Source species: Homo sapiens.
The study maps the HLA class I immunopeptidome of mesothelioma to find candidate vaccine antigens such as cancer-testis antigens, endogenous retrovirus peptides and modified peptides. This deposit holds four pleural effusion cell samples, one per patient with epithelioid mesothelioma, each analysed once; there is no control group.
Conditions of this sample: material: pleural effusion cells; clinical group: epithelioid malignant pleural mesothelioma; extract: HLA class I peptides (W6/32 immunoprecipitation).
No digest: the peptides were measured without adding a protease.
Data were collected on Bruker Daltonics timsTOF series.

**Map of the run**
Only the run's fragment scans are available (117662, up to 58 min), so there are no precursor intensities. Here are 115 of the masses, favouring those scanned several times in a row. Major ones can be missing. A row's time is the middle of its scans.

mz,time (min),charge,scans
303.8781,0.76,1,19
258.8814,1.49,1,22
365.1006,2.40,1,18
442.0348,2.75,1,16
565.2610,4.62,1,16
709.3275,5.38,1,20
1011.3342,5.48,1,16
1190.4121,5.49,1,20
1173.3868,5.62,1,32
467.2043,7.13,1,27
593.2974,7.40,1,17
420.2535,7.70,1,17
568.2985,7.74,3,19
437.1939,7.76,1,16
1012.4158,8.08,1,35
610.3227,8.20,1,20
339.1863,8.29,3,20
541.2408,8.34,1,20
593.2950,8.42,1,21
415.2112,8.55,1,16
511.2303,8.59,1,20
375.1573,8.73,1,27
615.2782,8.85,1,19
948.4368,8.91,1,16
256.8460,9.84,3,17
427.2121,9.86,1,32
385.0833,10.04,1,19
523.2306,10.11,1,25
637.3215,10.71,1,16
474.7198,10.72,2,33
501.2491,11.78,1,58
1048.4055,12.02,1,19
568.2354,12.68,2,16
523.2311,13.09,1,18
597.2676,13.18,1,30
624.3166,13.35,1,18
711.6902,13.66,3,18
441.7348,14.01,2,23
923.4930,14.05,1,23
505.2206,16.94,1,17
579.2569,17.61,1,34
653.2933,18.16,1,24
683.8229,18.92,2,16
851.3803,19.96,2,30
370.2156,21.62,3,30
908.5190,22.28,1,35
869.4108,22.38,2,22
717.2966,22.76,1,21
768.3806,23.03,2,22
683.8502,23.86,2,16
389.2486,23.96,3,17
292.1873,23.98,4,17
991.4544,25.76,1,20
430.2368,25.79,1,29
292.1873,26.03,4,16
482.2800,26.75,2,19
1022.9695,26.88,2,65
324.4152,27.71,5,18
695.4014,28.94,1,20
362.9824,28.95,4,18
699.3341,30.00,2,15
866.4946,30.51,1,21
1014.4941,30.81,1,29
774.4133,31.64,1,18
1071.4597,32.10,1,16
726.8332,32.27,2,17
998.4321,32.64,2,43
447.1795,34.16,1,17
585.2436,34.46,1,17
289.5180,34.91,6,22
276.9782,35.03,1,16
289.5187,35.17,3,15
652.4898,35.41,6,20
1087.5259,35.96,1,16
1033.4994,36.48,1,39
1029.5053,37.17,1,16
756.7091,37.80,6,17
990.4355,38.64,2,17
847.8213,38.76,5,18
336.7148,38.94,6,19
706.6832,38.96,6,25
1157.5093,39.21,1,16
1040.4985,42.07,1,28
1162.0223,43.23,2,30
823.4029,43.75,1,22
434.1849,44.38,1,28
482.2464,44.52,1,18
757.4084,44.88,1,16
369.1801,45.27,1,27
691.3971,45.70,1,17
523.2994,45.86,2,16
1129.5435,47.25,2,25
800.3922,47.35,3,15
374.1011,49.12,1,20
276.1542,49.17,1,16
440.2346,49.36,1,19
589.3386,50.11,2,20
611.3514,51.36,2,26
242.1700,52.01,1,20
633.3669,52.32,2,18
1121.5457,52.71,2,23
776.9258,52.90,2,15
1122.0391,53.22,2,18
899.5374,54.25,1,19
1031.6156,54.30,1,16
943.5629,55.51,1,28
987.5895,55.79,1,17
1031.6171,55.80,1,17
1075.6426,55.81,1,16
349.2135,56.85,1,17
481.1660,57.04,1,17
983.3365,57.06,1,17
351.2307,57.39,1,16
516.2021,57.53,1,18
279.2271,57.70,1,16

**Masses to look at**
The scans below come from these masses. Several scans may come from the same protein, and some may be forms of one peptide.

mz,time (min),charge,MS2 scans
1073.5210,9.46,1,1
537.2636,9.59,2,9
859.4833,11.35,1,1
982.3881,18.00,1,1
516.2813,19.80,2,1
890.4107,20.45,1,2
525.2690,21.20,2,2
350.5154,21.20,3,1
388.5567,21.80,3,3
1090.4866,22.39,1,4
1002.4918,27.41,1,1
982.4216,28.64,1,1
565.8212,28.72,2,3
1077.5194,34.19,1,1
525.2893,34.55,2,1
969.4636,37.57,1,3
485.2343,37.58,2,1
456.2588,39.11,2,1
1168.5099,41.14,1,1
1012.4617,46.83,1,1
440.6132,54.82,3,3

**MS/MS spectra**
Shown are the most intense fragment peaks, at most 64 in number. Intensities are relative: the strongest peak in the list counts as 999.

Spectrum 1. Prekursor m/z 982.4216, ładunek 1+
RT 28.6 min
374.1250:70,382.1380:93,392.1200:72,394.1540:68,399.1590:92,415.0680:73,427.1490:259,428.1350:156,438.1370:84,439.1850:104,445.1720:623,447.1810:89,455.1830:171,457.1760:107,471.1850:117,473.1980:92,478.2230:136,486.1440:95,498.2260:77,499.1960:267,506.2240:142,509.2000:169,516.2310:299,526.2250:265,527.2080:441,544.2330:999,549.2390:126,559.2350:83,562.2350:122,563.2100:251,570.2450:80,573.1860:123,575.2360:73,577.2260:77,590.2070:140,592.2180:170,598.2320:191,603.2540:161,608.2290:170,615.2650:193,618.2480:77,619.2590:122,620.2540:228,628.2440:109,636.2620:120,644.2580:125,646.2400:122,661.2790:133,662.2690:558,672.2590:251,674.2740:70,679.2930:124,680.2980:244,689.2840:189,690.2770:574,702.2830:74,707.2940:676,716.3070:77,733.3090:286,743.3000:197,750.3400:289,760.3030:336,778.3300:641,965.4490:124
Peptide: ASNGDVYAW - very strong
Protein: Probable E3 ubiquitin-protein ligase HERC1 (HERC1, Q15751)
Identified fragments:
- b6, 544.2330
- b7, 707.2940
- b8, 778.3300
- b5-H2O, 427.1490
- b5-NH3, 428.1350
- b6-H2O, 526.2250
- b6-NH3, 527.2080
- b7-H2O, 689.2840
- a6, 516.2310
- a7, 679.2930
- a8, 750.3400
- internal SNGD, 374.1250

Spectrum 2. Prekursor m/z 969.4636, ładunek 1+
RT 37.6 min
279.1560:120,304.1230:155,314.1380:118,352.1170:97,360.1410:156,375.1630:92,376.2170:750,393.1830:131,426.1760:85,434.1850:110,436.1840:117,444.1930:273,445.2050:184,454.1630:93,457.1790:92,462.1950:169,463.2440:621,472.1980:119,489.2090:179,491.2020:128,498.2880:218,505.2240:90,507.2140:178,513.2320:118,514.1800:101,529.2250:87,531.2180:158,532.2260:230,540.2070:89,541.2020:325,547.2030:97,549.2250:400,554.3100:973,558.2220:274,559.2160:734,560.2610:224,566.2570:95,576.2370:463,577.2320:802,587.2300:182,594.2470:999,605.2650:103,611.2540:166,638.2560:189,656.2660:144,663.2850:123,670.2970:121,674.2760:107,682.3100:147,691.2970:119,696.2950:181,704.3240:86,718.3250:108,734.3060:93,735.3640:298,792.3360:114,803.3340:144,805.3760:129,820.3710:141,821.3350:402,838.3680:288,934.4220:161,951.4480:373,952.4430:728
Peptide: FSSANSPFL - very strong
Protein: DNA damage-inducible transcript 4 protein (DDIT4, Q9NX09)
Identified fragments:
- y3, 376.2170
- y4, 463.2440
- y7, 735.3640
- b4, 393.1830
- b5, 507.2140
- b6, 594.2470
- b7, 691.2970
- b8, 838.3680
- y5-NH3, 560.2610
- y7-NH3, 718.3250
- y8-NH3, 805.3760
- b4-H2O, 375.1630
- b5-H2O, 489.2090
- b6-H2O, 576.2370
- b6-NH3, 577.2320
- b7-NH3, 674.2760
- b8-H2O, 820.3710
- b8-NH3, 821.3350
- a6, 566.2570
- precursor-H2O, 951.4480
- precursor-NH3, 952.4430

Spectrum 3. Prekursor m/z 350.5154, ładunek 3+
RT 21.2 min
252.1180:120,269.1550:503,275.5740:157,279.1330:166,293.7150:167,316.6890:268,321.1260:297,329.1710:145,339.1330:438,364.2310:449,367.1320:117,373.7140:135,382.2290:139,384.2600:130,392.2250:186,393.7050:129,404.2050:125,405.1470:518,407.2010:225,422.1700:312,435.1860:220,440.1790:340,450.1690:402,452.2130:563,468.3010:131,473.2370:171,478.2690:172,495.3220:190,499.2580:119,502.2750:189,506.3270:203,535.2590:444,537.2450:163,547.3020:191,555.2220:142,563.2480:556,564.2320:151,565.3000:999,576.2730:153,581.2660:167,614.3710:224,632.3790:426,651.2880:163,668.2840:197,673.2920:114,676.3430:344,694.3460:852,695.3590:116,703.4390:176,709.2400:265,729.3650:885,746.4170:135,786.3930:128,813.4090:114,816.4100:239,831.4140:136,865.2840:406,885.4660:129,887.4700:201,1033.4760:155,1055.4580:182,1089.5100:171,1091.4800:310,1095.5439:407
Peptide: SESNHLIHL - very strong
Protein: Exocyst complex component 1 (EXOC1, Q9NV70)
Identified fragments:
- y2, 269.1550
- y3, 382.2290
- y4, 495.3220
- y5, 632.3790
- y5++, 316.6890
- y6, 746.4170
- y6++, 373.7140
- b6, 668.2840
- y3-H2O, 364.2310
- y7-NH3, 816.4100
- y8-NH3++, 473.2370

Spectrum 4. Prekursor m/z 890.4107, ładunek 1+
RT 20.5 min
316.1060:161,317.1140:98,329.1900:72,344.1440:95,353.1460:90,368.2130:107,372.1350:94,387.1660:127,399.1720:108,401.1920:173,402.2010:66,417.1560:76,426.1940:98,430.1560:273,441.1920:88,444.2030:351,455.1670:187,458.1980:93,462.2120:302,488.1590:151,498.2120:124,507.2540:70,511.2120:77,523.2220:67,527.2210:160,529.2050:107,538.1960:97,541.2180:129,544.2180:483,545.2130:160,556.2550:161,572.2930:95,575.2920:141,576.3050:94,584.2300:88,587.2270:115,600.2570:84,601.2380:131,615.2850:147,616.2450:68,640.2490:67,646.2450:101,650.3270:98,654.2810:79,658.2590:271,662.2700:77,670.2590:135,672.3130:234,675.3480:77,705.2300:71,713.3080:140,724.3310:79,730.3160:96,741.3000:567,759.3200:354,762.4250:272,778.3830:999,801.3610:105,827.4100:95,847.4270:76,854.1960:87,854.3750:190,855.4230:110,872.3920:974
Peptide: AEDLDGGTL - very strong
Protein: Exocyst complex component 1 (EXOC1, Q9NV70)
Identified fragments:
- y5, 462.2120
- y6, 575.2920
- b3, 316.1060
- b5, 544.2180
- b6, 601.2380
- b7, 658.2590
- y5-H2O, 444.2030
- y7-H2O, 672.3130
- y8-H2O, 801.3610
- b7-H2O, 640.2490
- b8-H2O, 741.3000
- precursor-H2O, 872.3920
- internal DLD, 344.1440
- b5 iso1, 545.2130
- y6 iso1, 576.3050

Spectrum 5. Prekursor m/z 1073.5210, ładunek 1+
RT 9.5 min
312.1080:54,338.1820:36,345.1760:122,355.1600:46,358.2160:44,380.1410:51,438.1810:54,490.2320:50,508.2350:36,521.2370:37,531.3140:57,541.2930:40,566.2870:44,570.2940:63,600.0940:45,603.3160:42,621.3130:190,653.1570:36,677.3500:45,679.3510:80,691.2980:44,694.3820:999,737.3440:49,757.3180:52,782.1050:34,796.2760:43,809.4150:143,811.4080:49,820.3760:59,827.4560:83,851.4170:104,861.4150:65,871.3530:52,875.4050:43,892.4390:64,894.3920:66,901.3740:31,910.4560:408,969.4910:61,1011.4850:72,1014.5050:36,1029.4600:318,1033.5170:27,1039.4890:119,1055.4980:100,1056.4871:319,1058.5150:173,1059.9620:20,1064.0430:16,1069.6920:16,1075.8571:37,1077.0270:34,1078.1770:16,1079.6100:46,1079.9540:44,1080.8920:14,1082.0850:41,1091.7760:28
Peptide: YTDKIDRY - very strong
Protein: Tetraspanin-4 (TSPAN4, O14817)
Identified fragments:
- y2, 338.1820
- y4, 566.2870
- y5, 694.3820
- y6, 809.4150
- y7, 910.4560
- b3, 380.1410
- b4, 508.2350
- b5, 621.3130
- b7, 892.4390
- y5-NH3, 677.3500
- b4-H2O, 490.2320
- b5-H2O, 603.3160
- b7-NH3, 875.4050
- precursor-H2O, 1055.4980
- precursor-NH3, 1056.4871
- internal TDK, 345.1760

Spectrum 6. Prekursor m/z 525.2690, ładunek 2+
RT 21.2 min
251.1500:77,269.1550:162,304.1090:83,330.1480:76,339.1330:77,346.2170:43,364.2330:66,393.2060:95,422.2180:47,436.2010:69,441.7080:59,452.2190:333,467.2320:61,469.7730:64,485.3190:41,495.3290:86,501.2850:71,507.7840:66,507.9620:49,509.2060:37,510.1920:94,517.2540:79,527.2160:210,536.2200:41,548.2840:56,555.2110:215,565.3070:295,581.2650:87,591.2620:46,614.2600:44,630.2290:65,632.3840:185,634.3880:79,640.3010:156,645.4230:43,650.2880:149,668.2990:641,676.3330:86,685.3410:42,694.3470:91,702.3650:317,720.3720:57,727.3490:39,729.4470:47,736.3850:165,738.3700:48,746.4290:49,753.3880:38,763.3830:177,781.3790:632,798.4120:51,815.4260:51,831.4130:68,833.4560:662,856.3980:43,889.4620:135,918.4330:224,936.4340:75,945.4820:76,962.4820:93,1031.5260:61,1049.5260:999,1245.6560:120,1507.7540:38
Same neutral mass as scan 3, at another charge and at about the same time. The peaks in common include that scan's b6, y2, y4, y5 and y6.
Peptide: SESNHLIHL - very strong
Protein: Exocyst complex component 1 (EXOC1, Q9NV70)
Identified fragments:
- y2, 269.1550
- y4, 495.3290
- y5, 632.3840
- y6, 746.4290
- y7, 833.4560
- y8, 962.4820
- b3, 304.1090
- b5, 555.2110
- b6, 668.2990
- b7, 781.3790
- b8, 918.4330
- y2-H2O, 251.1500
- y3-H2O, 364.2330
- y7-H2O, 815.4260
- y8-NH3, 945.4820
- b6-H2O, 650.2880
- b7-H2O, 763.3830
- a5, 527.2160
- a6, 640.3010
- a7, 753.3880
- precursor, 1049.5260
- internal SNH, 339.1330
- internal SNHL, 452.2190
- internal HLIH, 501.2850

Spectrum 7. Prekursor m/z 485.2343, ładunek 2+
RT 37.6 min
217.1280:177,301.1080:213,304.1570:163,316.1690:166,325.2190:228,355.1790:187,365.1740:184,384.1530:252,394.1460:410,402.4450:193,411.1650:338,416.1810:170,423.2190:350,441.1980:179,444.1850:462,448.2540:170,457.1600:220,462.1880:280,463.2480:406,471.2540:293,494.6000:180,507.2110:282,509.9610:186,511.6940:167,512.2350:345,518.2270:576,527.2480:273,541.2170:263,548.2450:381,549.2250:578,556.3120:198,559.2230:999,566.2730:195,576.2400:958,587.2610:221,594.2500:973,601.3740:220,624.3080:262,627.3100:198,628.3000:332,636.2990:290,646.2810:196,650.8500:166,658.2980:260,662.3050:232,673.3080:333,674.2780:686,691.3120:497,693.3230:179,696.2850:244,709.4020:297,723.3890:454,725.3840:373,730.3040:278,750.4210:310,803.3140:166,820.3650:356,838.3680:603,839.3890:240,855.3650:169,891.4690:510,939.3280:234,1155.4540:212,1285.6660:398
The same neutral mass as scan 2, at another charge and at about the same time. The peaks in common include scan 2's b5, b6, b7, b8 and y4.
Peptide: FSSANSPFL - strong
Protein: DNA damage-inducible transcript 4 protein (DDIT4, Q9NX09)
Identified fragments:
- y4, 463.2480
- b5, 507.2110
- b6, 594.2500
- b7, 691.3120
- b8, 838.3680
- b6-H2O, 576.2400
- b7-H2O, 673.3080
- b7-NH3, 674.2780
- b8-H2O, 820.3650

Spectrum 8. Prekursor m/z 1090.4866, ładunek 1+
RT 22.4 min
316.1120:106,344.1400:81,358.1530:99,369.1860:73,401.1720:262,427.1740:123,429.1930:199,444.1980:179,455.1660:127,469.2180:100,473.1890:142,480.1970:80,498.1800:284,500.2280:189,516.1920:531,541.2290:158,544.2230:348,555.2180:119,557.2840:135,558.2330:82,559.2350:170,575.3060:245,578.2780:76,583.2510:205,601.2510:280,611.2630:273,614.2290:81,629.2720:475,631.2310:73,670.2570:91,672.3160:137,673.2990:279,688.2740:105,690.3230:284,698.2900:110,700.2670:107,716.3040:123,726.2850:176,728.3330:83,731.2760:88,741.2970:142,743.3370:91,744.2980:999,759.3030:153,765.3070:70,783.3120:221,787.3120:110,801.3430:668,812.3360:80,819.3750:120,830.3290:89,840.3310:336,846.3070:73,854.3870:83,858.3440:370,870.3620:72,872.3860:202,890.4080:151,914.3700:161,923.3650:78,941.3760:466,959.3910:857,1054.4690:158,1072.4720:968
Against scan 4, this peptide measures about 200.08 Da heavier. Shared peaks include that scan's y6. Moved by the same mass: that scan's b3 to 516.1920 (b5 here), b5 to 744.2980 (b7 here), b7 to 858.3440 (b9 here).
Peptide: AEAEDLDGGTL - very strong
Protein: Exocyst complex component 1 (EXOC1, Q9NV70)
Identified fragments:
- y6, 575.3060
- y7, 690.3230
- y8, 819.3750
- y9, 890.4080
- b4, 401.1720
- b5, 516.1920
- b6, 629.2720
- b7, 744.2980
- b8, 801.3430
- b9, 858.3440
- b10, 959.3910
- y5-H2O, 444.1980
- y6-H2O, 557.2840
- y7-H2O, 672.3160
- y9-H2O, 872.3860
- b5-H2O, 498.1800
- b6-H2O, 611.2630
- b7-H2O, 726.2850
- b8-H2O, 783.3120
- b9-H2O, 840.3310
- b10-H2O, 941.3760
- a7, 716.3040
- precursor-H2O, 1072.4720
- internal AED, 316.1120
- internal DLD, 344.1400
- internal AEDL, 429.1930
- internal EDLD, 473.1890

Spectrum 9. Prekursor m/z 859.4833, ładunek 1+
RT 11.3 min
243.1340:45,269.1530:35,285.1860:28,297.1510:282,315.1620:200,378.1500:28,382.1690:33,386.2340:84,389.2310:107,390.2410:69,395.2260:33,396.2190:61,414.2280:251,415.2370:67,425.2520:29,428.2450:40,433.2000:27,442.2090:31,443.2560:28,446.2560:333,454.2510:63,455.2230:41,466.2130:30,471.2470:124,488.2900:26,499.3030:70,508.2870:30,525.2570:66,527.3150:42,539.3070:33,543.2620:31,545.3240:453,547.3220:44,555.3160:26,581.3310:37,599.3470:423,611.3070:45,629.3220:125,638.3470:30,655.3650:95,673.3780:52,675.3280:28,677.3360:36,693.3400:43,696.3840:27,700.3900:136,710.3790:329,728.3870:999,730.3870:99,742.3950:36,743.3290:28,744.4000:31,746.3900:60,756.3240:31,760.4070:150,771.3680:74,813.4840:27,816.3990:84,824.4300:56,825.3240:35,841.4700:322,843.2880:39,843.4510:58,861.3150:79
Peptide: VSQVGKEL - very strong
Protein: DNA damage-inducible transcript 4 protein (DDIT4, Q9NX09)
Identified fragments:
- y3, 389.2310
- y4, 446.2560
- y5, 545.3240
- y6, 673.3780
- y7, 760.4070
- b3, 315.1620
- b4, 414.2280
- b5, 471.2470
- b6, 599.3470
- b7, 728.3870
- y2-H2O, 243.1340
- y4-H2O, 428.2450
- y5-H2O, 527.3150
- y6-H2O, 655.3650
- y7-H2O, 742.3950
- b4-H2O, 396.2190
- b6-H2O, 581.3310
- b7-H2O, 710.3790
- a4, 386.2340
- a5, 443.2560
- a7, 700.3900
- precursor-H2O, 841.4700
- internal VGK, 285.1860
- b4 iso1, 415.2370

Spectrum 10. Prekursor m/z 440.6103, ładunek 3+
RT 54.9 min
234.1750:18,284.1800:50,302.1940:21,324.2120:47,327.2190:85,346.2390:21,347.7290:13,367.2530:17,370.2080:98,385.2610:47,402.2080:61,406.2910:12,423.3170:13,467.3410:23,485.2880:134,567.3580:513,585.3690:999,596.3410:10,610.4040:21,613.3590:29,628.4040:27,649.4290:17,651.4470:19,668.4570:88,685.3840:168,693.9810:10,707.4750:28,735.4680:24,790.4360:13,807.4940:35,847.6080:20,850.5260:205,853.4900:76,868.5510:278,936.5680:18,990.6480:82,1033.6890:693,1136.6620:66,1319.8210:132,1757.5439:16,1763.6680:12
Peptide: unknown

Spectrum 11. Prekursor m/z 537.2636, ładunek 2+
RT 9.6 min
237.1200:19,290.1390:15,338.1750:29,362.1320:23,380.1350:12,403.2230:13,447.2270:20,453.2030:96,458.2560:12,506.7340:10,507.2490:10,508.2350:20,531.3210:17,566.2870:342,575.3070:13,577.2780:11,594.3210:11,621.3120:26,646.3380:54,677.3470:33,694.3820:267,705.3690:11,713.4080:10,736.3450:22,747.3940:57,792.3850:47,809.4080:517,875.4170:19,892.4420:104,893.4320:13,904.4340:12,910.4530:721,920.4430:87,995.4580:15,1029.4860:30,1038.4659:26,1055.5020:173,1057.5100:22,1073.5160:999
Same neutral mass as scan 5, in a different charge state and at about the same time. Shared peaks include that scan's b4, b5, b7, y2, y4, y5, y6 and y7.
Peptide: YTDKIDRY - very strong
Protein: Tetraspanin-4 (TSPAN4, O14817)
Identified fragments:
- y2, 338.1750
- y3, 453.2030
- y4, 566.2870
- y5, 694.3820
- y6, 809.4080
- y7, 910.4530
- b3, 380.1350
- b4, 508.2350
- b5, 621.3120
- b6, 736.3450
- b7, 892.4420
- y5-NH3, 677.3470
- y6-NH3, 792.3850
- y7-NH3, 893.4320
- b3-H2O, 362.1320
- b7-NH3, 875.4170
- a2, 237.1200
- precursor, 1073.5160
- internal TDKI, 458.2560

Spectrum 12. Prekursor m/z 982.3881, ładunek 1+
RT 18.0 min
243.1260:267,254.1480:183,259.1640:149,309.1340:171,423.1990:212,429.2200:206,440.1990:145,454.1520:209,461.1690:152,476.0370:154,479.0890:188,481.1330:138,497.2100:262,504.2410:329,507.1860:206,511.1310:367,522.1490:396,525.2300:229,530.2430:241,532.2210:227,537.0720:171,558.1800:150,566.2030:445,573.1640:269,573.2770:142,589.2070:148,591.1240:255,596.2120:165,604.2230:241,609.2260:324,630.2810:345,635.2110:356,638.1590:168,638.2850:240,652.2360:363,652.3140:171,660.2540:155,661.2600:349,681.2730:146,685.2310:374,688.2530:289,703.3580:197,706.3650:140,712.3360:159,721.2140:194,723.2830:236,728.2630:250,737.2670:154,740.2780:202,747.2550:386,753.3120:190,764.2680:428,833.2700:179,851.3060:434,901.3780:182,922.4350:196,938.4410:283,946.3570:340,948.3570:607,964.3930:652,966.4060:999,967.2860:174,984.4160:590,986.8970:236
Peptide: LESSDCESL - very strong
Protein: DNA damage-inducible transcript 4 protein (DDIT4, Q9NX09)
Identified fragments:
- y5, 566.2030
- y7, 740.2780
- b2, 243.1260
- b5, 532.2210
- b6, 635.2110
- b7, 764.2680
- b8, 851.3060
- b8-H2O, 833.2700
- precursor-H2O, 964.3930

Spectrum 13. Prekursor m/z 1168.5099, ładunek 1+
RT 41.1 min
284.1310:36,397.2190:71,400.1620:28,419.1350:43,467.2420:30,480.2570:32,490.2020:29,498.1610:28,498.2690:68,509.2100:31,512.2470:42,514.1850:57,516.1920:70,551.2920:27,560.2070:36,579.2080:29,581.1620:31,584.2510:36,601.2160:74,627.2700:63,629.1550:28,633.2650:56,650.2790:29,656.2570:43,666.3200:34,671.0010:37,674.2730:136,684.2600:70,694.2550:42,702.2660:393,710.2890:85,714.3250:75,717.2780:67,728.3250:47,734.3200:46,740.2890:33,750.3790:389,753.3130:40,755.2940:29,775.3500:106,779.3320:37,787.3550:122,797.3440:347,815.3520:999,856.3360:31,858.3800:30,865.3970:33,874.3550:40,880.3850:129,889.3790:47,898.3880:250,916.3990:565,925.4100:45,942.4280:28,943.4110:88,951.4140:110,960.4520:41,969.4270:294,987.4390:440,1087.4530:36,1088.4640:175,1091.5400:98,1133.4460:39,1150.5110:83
Peptide: TSDDPWLTAY - very strong
Protein: Phospholipase A-2-activating protein (PLAA, Q9Y263)
Identified fragments:
- y4, 467.2420
- y6, 750.3790
- y7, 865.3970
- b4, 419.1350
- b5, 516.1920
- b6, 702.2660
- b7, 815.3520
- b8, 916.3990
- b9, 987.4390
- b6-H2O, 684.2600
- b7-H2O, 797.3440
- b8-H2O, 898.3880
- b9-H2O, 969.4270
- a6, 674.2730
- a7, 787.3550
- precursor-H2O, 1150.5110
- internal PWL, 397.2190
- internal PWLT, 498.2690
- internal DPWL, 512.2470
- internal DDPW, 514.1850

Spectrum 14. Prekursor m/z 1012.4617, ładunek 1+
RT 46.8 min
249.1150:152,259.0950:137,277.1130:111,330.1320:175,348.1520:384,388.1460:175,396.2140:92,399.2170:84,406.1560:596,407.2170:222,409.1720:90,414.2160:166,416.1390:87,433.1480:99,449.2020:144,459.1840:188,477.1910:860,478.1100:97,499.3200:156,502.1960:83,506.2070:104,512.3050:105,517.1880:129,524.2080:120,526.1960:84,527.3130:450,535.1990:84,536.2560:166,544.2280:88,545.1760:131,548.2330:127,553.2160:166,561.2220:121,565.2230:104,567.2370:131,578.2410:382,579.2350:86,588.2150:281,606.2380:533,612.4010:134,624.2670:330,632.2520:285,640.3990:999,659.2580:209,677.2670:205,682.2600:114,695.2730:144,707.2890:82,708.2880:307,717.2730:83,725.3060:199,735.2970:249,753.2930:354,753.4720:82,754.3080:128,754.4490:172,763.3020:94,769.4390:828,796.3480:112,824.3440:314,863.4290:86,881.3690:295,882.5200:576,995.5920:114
Peptide: AEFEEFAGL - very strong
Protein: Exocyst complex component 1 (EXOC1, Q9NV70)
Identified fragments:
- y4, 407.2170
- y5, 536.2560
- b3, 348.1520
- b4, 477.1910
- b5, 606.2380
- b6, 753.2930
- b7, 824.3440
- b8, 881.3690
- b4-H2O, 459.1840
- b5-H2O, 588.2150
- b6-H2O, 735.2970
- a4, 449.2020
- a5, 578.2410
- a6, 725.3060
- a7, 796.3480
- internal EFE-H2O, 388.1460
- internal EFE, 406.1560
- internal EFEE, 535.1990
- internal FEEF, 553.2160
- a5 iso1, 579.2350
- b6 iso1, 754.3080

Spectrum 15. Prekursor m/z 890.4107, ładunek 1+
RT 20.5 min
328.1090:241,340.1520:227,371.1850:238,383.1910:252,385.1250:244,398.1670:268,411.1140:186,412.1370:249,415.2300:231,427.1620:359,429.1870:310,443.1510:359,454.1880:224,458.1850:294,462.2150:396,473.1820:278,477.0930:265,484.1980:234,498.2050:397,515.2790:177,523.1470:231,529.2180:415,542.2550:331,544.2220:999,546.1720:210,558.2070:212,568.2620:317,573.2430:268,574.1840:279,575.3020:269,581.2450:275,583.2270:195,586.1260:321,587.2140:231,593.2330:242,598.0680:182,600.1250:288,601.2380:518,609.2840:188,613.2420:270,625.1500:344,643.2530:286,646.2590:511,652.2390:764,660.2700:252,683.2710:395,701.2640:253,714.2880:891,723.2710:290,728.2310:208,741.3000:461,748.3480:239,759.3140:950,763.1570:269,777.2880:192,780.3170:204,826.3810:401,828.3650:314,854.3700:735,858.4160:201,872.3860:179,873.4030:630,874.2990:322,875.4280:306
The same precursor as scan 4 and at about the same time. Shared peaks include that scan's b5, b6, y5 and y6.
Peptide: AEDLDGGTL - very strong
Protein: Exocyst complex component 1 (EXOC1, Q9NV70)
Identified fragments:
- y5, 462.2150
- y6, 575.3020
- b4, 429.1870
- b5, 544.2220
- b6, 601.2380
- b8, 759.3140
- b6-H2O, 583.2270
- b8-H2O, 741.3000
- a6, 573.2430
- precursor-H2O, 872.3860
- precursor-NH3, 873.4030
- internal EDLD, 473.1820

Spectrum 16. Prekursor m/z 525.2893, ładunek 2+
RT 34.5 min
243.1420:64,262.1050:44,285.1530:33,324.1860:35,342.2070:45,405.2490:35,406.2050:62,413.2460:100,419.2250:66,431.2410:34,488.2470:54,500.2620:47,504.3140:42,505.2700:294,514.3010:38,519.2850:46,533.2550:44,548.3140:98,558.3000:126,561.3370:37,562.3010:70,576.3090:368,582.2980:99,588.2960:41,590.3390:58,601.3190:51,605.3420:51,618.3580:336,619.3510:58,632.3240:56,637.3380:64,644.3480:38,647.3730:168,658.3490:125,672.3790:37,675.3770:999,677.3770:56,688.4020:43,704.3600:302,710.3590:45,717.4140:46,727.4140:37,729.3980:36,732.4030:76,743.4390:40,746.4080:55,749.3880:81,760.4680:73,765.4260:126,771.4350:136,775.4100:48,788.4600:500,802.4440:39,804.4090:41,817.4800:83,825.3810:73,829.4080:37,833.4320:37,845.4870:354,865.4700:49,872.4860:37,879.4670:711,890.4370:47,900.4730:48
Peptide: AVNKYVIGW - very strong
Protein: Signal-induced proliferation-associated 1-like protein 2 (SIPA1L2, Q9P2F8)
Identified fragments:
- y5, 637.3380
- y6, 765.4260
- y7, 879.4670
- b3, 285.1530
- b4, 413.2460
- b5, 576.3090
- b6, 675.3770
- b7, 788.4600
- b8, 845.4870
- b5-H2O, 558.3000
- b6-NH3, 658.3490
- b7-NH3, 771.4350
- a5, 548.3140
- a6, 647.3730
- a7, 760.4680
- a8, 817.4800
- internal NK, 243.1420
- internal VNK, 342.2070
- internal NKY, 406.2050
- internal KYVI, 504.3140
- internal VNKY, 505.2700

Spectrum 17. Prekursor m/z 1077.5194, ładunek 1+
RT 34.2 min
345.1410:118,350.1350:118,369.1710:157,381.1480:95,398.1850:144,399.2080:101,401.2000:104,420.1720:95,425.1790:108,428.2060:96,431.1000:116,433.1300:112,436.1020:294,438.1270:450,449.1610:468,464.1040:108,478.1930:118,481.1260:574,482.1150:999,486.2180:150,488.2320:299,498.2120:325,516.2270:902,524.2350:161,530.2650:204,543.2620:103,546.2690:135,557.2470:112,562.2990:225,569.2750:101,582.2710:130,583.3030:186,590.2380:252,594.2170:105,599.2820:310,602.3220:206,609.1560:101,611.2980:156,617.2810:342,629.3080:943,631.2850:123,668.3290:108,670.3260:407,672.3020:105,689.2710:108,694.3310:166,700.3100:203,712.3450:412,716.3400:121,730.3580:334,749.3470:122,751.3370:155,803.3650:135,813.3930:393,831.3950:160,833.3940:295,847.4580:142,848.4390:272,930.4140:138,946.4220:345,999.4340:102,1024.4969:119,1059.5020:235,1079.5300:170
Peptide: TEVGEITTDL - very strong
Protein: FACT complex subunit SPT16 (SUPT16H, Q9Y5B9)
Identified fragments:
- y5, 562.2990
- y8, 847.4580
- b5, 516.2270
- b6, 629.3080
- b7, 730.3580
- b8, 831.3950
- b9, 946.4220
- b5-H2O, 498.2120
- b6-H2O, 611.2980
- b7-H2O, 712.3450
- b8-H2O, 813.3930
- a5, 488.2320
- precursor-H2O, 1059.5020
- internal GEIT, 401.2000

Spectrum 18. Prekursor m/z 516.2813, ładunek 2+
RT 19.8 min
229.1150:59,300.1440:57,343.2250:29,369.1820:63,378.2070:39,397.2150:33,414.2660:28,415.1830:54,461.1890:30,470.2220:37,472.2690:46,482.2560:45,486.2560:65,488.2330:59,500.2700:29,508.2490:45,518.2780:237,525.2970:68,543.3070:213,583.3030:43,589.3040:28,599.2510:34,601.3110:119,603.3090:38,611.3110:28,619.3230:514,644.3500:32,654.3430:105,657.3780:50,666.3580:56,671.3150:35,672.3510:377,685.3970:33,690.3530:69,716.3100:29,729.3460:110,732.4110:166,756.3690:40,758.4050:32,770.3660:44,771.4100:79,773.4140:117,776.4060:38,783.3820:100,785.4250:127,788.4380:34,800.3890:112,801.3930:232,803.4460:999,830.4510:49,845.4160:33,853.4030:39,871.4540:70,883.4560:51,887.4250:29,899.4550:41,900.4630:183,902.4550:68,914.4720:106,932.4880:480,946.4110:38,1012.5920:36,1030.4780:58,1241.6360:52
Peptide: VEALTKEEL - very strong
Protein: FACT complex subunit SPT16 (SUPT16H, Q9Y5B9)
Identified fragments:
- y4, 518.2780
- y5, 619.3230
- y6, 732.4110
- y7, 803.4460
- y8, 932.4880
- b2, 229.1150
- b7, 771.4100
- b8, 900.4630
- y4-H2O, 500.2700
- y5-H2O, 601.3110
- y7-H2O, 785.4250
- y8-H2O, 914.4720
- internal ALTK, 414.2660
- internal LTKE, 472.2690
- internal TKEE, 488.2330

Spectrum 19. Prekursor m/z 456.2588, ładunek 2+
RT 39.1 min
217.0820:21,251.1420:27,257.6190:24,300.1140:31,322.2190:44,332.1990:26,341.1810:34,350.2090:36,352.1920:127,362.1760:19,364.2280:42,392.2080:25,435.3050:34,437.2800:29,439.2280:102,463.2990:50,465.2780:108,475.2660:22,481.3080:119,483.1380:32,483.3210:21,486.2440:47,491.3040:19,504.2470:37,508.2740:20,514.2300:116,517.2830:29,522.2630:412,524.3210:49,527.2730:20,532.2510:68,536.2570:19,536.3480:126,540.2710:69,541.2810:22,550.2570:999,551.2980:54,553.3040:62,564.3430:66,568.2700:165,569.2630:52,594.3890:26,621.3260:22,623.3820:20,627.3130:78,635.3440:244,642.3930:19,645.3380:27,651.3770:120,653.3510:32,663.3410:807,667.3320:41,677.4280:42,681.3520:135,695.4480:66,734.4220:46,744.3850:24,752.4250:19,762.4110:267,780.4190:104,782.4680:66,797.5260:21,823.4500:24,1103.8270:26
Peptide: ESTLHLVL - very strong
Protein: Ubiquitin-ribosomal protein eL40 fusion protein (UBA52, P62987) (or a close relative)
Identified fragments:
- y4, 481.3080
- y5, 594.3890
- y6, 695.4480
- y7, 782.4680
- b2, 217.0820
- b5, 568.2700
- b6, 681.3520
- b6++, 341.1810
- b7, 780.4190
- y4-H2O, 463.2990
- y6-H2O, 677.4280
- b3-H2O, 300.1140
- b5-H2O, 550.2570
- b6-H2O, 663.3410
- b7-H2O, 762.4110
- a5, 540.2710
- a6, 653.3510
- a7, 752.4250
- internal TLH, 352.1920
- internal LHL, 364.2280
- internal STLH, 439.2280
- internal TLHL, 465.2780
- a5 iso1, 541.2810

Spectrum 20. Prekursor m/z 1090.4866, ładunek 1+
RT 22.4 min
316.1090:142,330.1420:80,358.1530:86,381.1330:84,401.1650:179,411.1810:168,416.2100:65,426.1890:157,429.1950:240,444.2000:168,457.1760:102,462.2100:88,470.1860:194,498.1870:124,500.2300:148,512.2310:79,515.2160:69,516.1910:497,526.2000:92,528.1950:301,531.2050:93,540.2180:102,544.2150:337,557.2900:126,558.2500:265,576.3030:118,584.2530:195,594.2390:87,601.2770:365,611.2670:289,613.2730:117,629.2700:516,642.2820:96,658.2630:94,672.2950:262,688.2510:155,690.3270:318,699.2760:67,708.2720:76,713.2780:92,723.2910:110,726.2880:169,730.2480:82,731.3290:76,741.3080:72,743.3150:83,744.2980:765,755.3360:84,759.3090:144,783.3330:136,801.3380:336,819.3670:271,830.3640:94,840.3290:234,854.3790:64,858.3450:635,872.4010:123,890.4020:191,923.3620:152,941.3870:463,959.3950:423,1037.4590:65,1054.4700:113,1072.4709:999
The same precursor as scan 8 and at about the same time. The peaks in common include scan 8's b6, b7, b8, b9, b10, y7, y8 and y9.
Peptide: AEAEDLDGGTL - very strong
Protein: Exocyst complex component 1 (EXOC1, Q9NV70)
Identified fragments:
- y5, 462.2100
- y7, 690.3270
- y8, 819.3670
- y9, 890.4020
- b4, 401.1650
- b5, 516.1910
- b6, 629.2700
- b7, 744.2980
- b8, 801.3380
- b9, 858.3450
- b10, 959.3950
- y5-H2O, 444.2000
- y6-H2O, 557.2900
- y9-H2O, 872.4010
- b5-H2O, 498.1870
- b6-H2O, 611.2670
- b7-H2O, 726.2880
- b9-H2O, 840.3290
- b10-H2O, 941.3870
- a6, 601.2770
- precursor-H2O, 1072.4709
- internal AED, 316.1090
- internal EDL, 358.1530
- internal AEDL, 429.1950

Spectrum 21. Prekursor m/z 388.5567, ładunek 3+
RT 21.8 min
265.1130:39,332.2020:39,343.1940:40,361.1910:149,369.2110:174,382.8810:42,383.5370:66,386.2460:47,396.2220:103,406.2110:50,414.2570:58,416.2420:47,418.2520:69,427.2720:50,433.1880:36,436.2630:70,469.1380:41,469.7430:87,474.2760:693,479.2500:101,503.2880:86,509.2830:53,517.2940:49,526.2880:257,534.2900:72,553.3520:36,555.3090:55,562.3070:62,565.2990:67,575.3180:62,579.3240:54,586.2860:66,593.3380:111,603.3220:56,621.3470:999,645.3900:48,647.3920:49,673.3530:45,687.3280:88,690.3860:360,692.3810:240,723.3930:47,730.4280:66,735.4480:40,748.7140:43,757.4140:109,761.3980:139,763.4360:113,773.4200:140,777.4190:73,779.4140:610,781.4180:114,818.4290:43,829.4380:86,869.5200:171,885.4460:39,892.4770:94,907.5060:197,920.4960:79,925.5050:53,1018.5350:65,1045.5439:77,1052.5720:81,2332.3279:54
Peptide: KQKSAFIRW - very strong
Protein: Isoleucine--tRNA ligase, mitochondrial (IARS2, Q9NSE4)
Identified fragments:
- y2, 361.1910
- y3, 474.2760
- y4, 621.3470
- y5, 692.3810
- y6, 779.4140
- y7, 907.5060
- b6, 690.3860
- y6-H2O, 761.3980
- y8-NH3, 1018.5350
- y8-H2O++, 509.2830
- b5-NH3, 526.2880
- b6-NH3, 673.3530
- precursor-NH3+++, 382.8810

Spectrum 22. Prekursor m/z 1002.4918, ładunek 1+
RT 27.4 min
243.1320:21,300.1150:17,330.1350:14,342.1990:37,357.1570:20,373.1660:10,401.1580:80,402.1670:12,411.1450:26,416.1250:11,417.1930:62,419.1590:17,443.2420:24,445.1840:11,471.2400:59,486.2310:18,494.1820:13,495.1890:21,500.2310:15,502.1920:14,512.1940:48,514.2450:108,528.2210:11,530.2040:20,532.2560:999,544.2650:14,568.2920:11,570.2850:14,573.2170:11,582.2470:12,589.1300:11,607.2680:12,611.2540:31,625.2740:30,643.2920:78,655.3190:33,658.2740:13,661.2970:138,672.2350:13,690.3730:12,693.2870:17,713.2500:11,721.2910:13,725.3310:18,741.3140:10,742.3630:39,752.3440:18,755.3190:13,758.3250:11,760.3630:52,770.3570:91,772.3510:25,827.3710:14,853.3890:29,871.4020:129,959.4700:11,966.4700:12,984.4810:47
Peptide: LEVEPSDTI - very strong
Protein: Ubiquitin-ribosomal protein eL40 fusion protein (UBA52, P62987) (or a close relative)
Identified fragments:
- y5, 532.2560
- y6, 661.2970
- y7, 760.3630
- b2, 243.1320
- b3, 342.1990
- b4, 471.2400
- b5, 568.2920
- b6, 655.3190
- b8, 871.4020
- y4-H2O, 417.1930
- y5-H2O, 514.2450
- y6-H2O, 643.2920
- b7-H2O, 752.3440
- b8-H2O, 853.3890
- a4, 443.2420
- precursor-H2O, 984.4810
- internal PSD, 300.1150
- internal PSDT, 401.1580
- internal PSDT iso1, 402.1670

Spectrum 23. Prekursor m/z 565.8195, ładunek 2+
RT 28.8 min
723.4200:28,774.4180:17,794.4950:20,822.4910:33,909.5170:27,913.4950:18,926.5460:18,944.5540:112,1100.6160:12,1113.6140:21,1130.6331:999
Peptide: SLRLRNVSW - strong
Protein: Monocyte differentiation antigen CD14 (CD14, P08571)
Identified fragments:
- y6, 774.4180
- b8, 926.5460
- y7-NH3, 913.4950
- b6-NH3, 723.4200
- b7-NH3, 822.4910
- b8-NH3, 909.5170
- precursor, 1130.6331

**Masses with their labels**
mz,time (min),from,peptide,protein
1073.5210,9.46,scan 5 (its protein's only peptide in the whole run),YTDKIDRY,TSPAN4 (rests on one peptide)
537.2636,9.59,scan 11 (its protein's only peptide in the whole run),YTDKIDRY,TSPAN4 (rests on one peptide)
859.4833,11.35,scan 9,VSQVGKEL,DDIT4
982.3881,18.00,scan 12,LESSDCESL,DDIT4
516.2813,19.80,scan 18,VEALTKEEL,SUPT16H
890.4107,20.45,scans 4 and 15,AEDLDGGTL,EXOC1
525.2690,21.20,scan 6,SESNHLIHL,EXOC1
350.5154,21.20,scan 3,SESNHLIHL,EXOC1
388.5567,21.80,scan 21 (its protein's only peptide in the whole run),KQKSAFIRW,IARS2 (rests on one peptide)
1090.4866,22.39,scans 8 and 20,AEAEDLDGGTL,EXOC1
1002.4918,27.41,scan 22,LEVEPSDTI,UBA52 (or a close relative)
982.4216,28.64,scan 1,ASNGDVYAW,HERC1
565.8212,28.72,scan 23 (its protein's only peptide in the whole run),SLRLRNVSW,CD14 (rests on one peptide)
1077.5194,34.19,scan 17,TEVGEITTDL,SUPT16H
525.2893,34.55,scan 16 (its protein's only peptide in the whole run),AVNKYVIGW,SIPA1L2 (rests on one peptide)
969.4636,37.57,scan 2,FSSANSPFL,DDIT4
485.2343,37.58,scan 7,FSSANSPFL,DDIT4
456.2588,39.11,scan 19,ESTLHLVL,UBA52 (or a close relative)
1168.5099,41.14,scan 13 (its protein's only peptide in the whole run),TSDDPWLTAY,PLAA (rests on one peptide)
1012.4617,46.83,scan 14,AEFEEFAGL,EXOC1
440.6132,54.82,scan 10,not assigned,-

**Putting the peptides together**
- Scans 2, 7, 9 and 12: 3 peptides of DNA damage-inducible transcript 4 protein (DDIT4, Q9NX09). These scans cover residues 49-57, 124-131 and 193-201 of its 232 residues.
- Scans 3, 4, 6, 8, 14, 15 and 20: 4 peptides of Exocyst complex component 1 (EXOC1, Q9NV70). These scans cover residues 253-261, 550-560 and 676-684 of its 894 residues.
- Scans 17 and 18: 2 peptides of FACT complex subunit SPT16 (SUPT16H, Q9Y5B9). These scans cover residues 742-751 and 787-795 of its 1047 residues.
- Scans 19 and 22: 2 peptides of Ubiquitin-ribosomal protein eL40 fusion protein (UBA52, P62987). These scans cover residues 15-23 and 64-71 of its 128 residues. Each could also come from a close relative.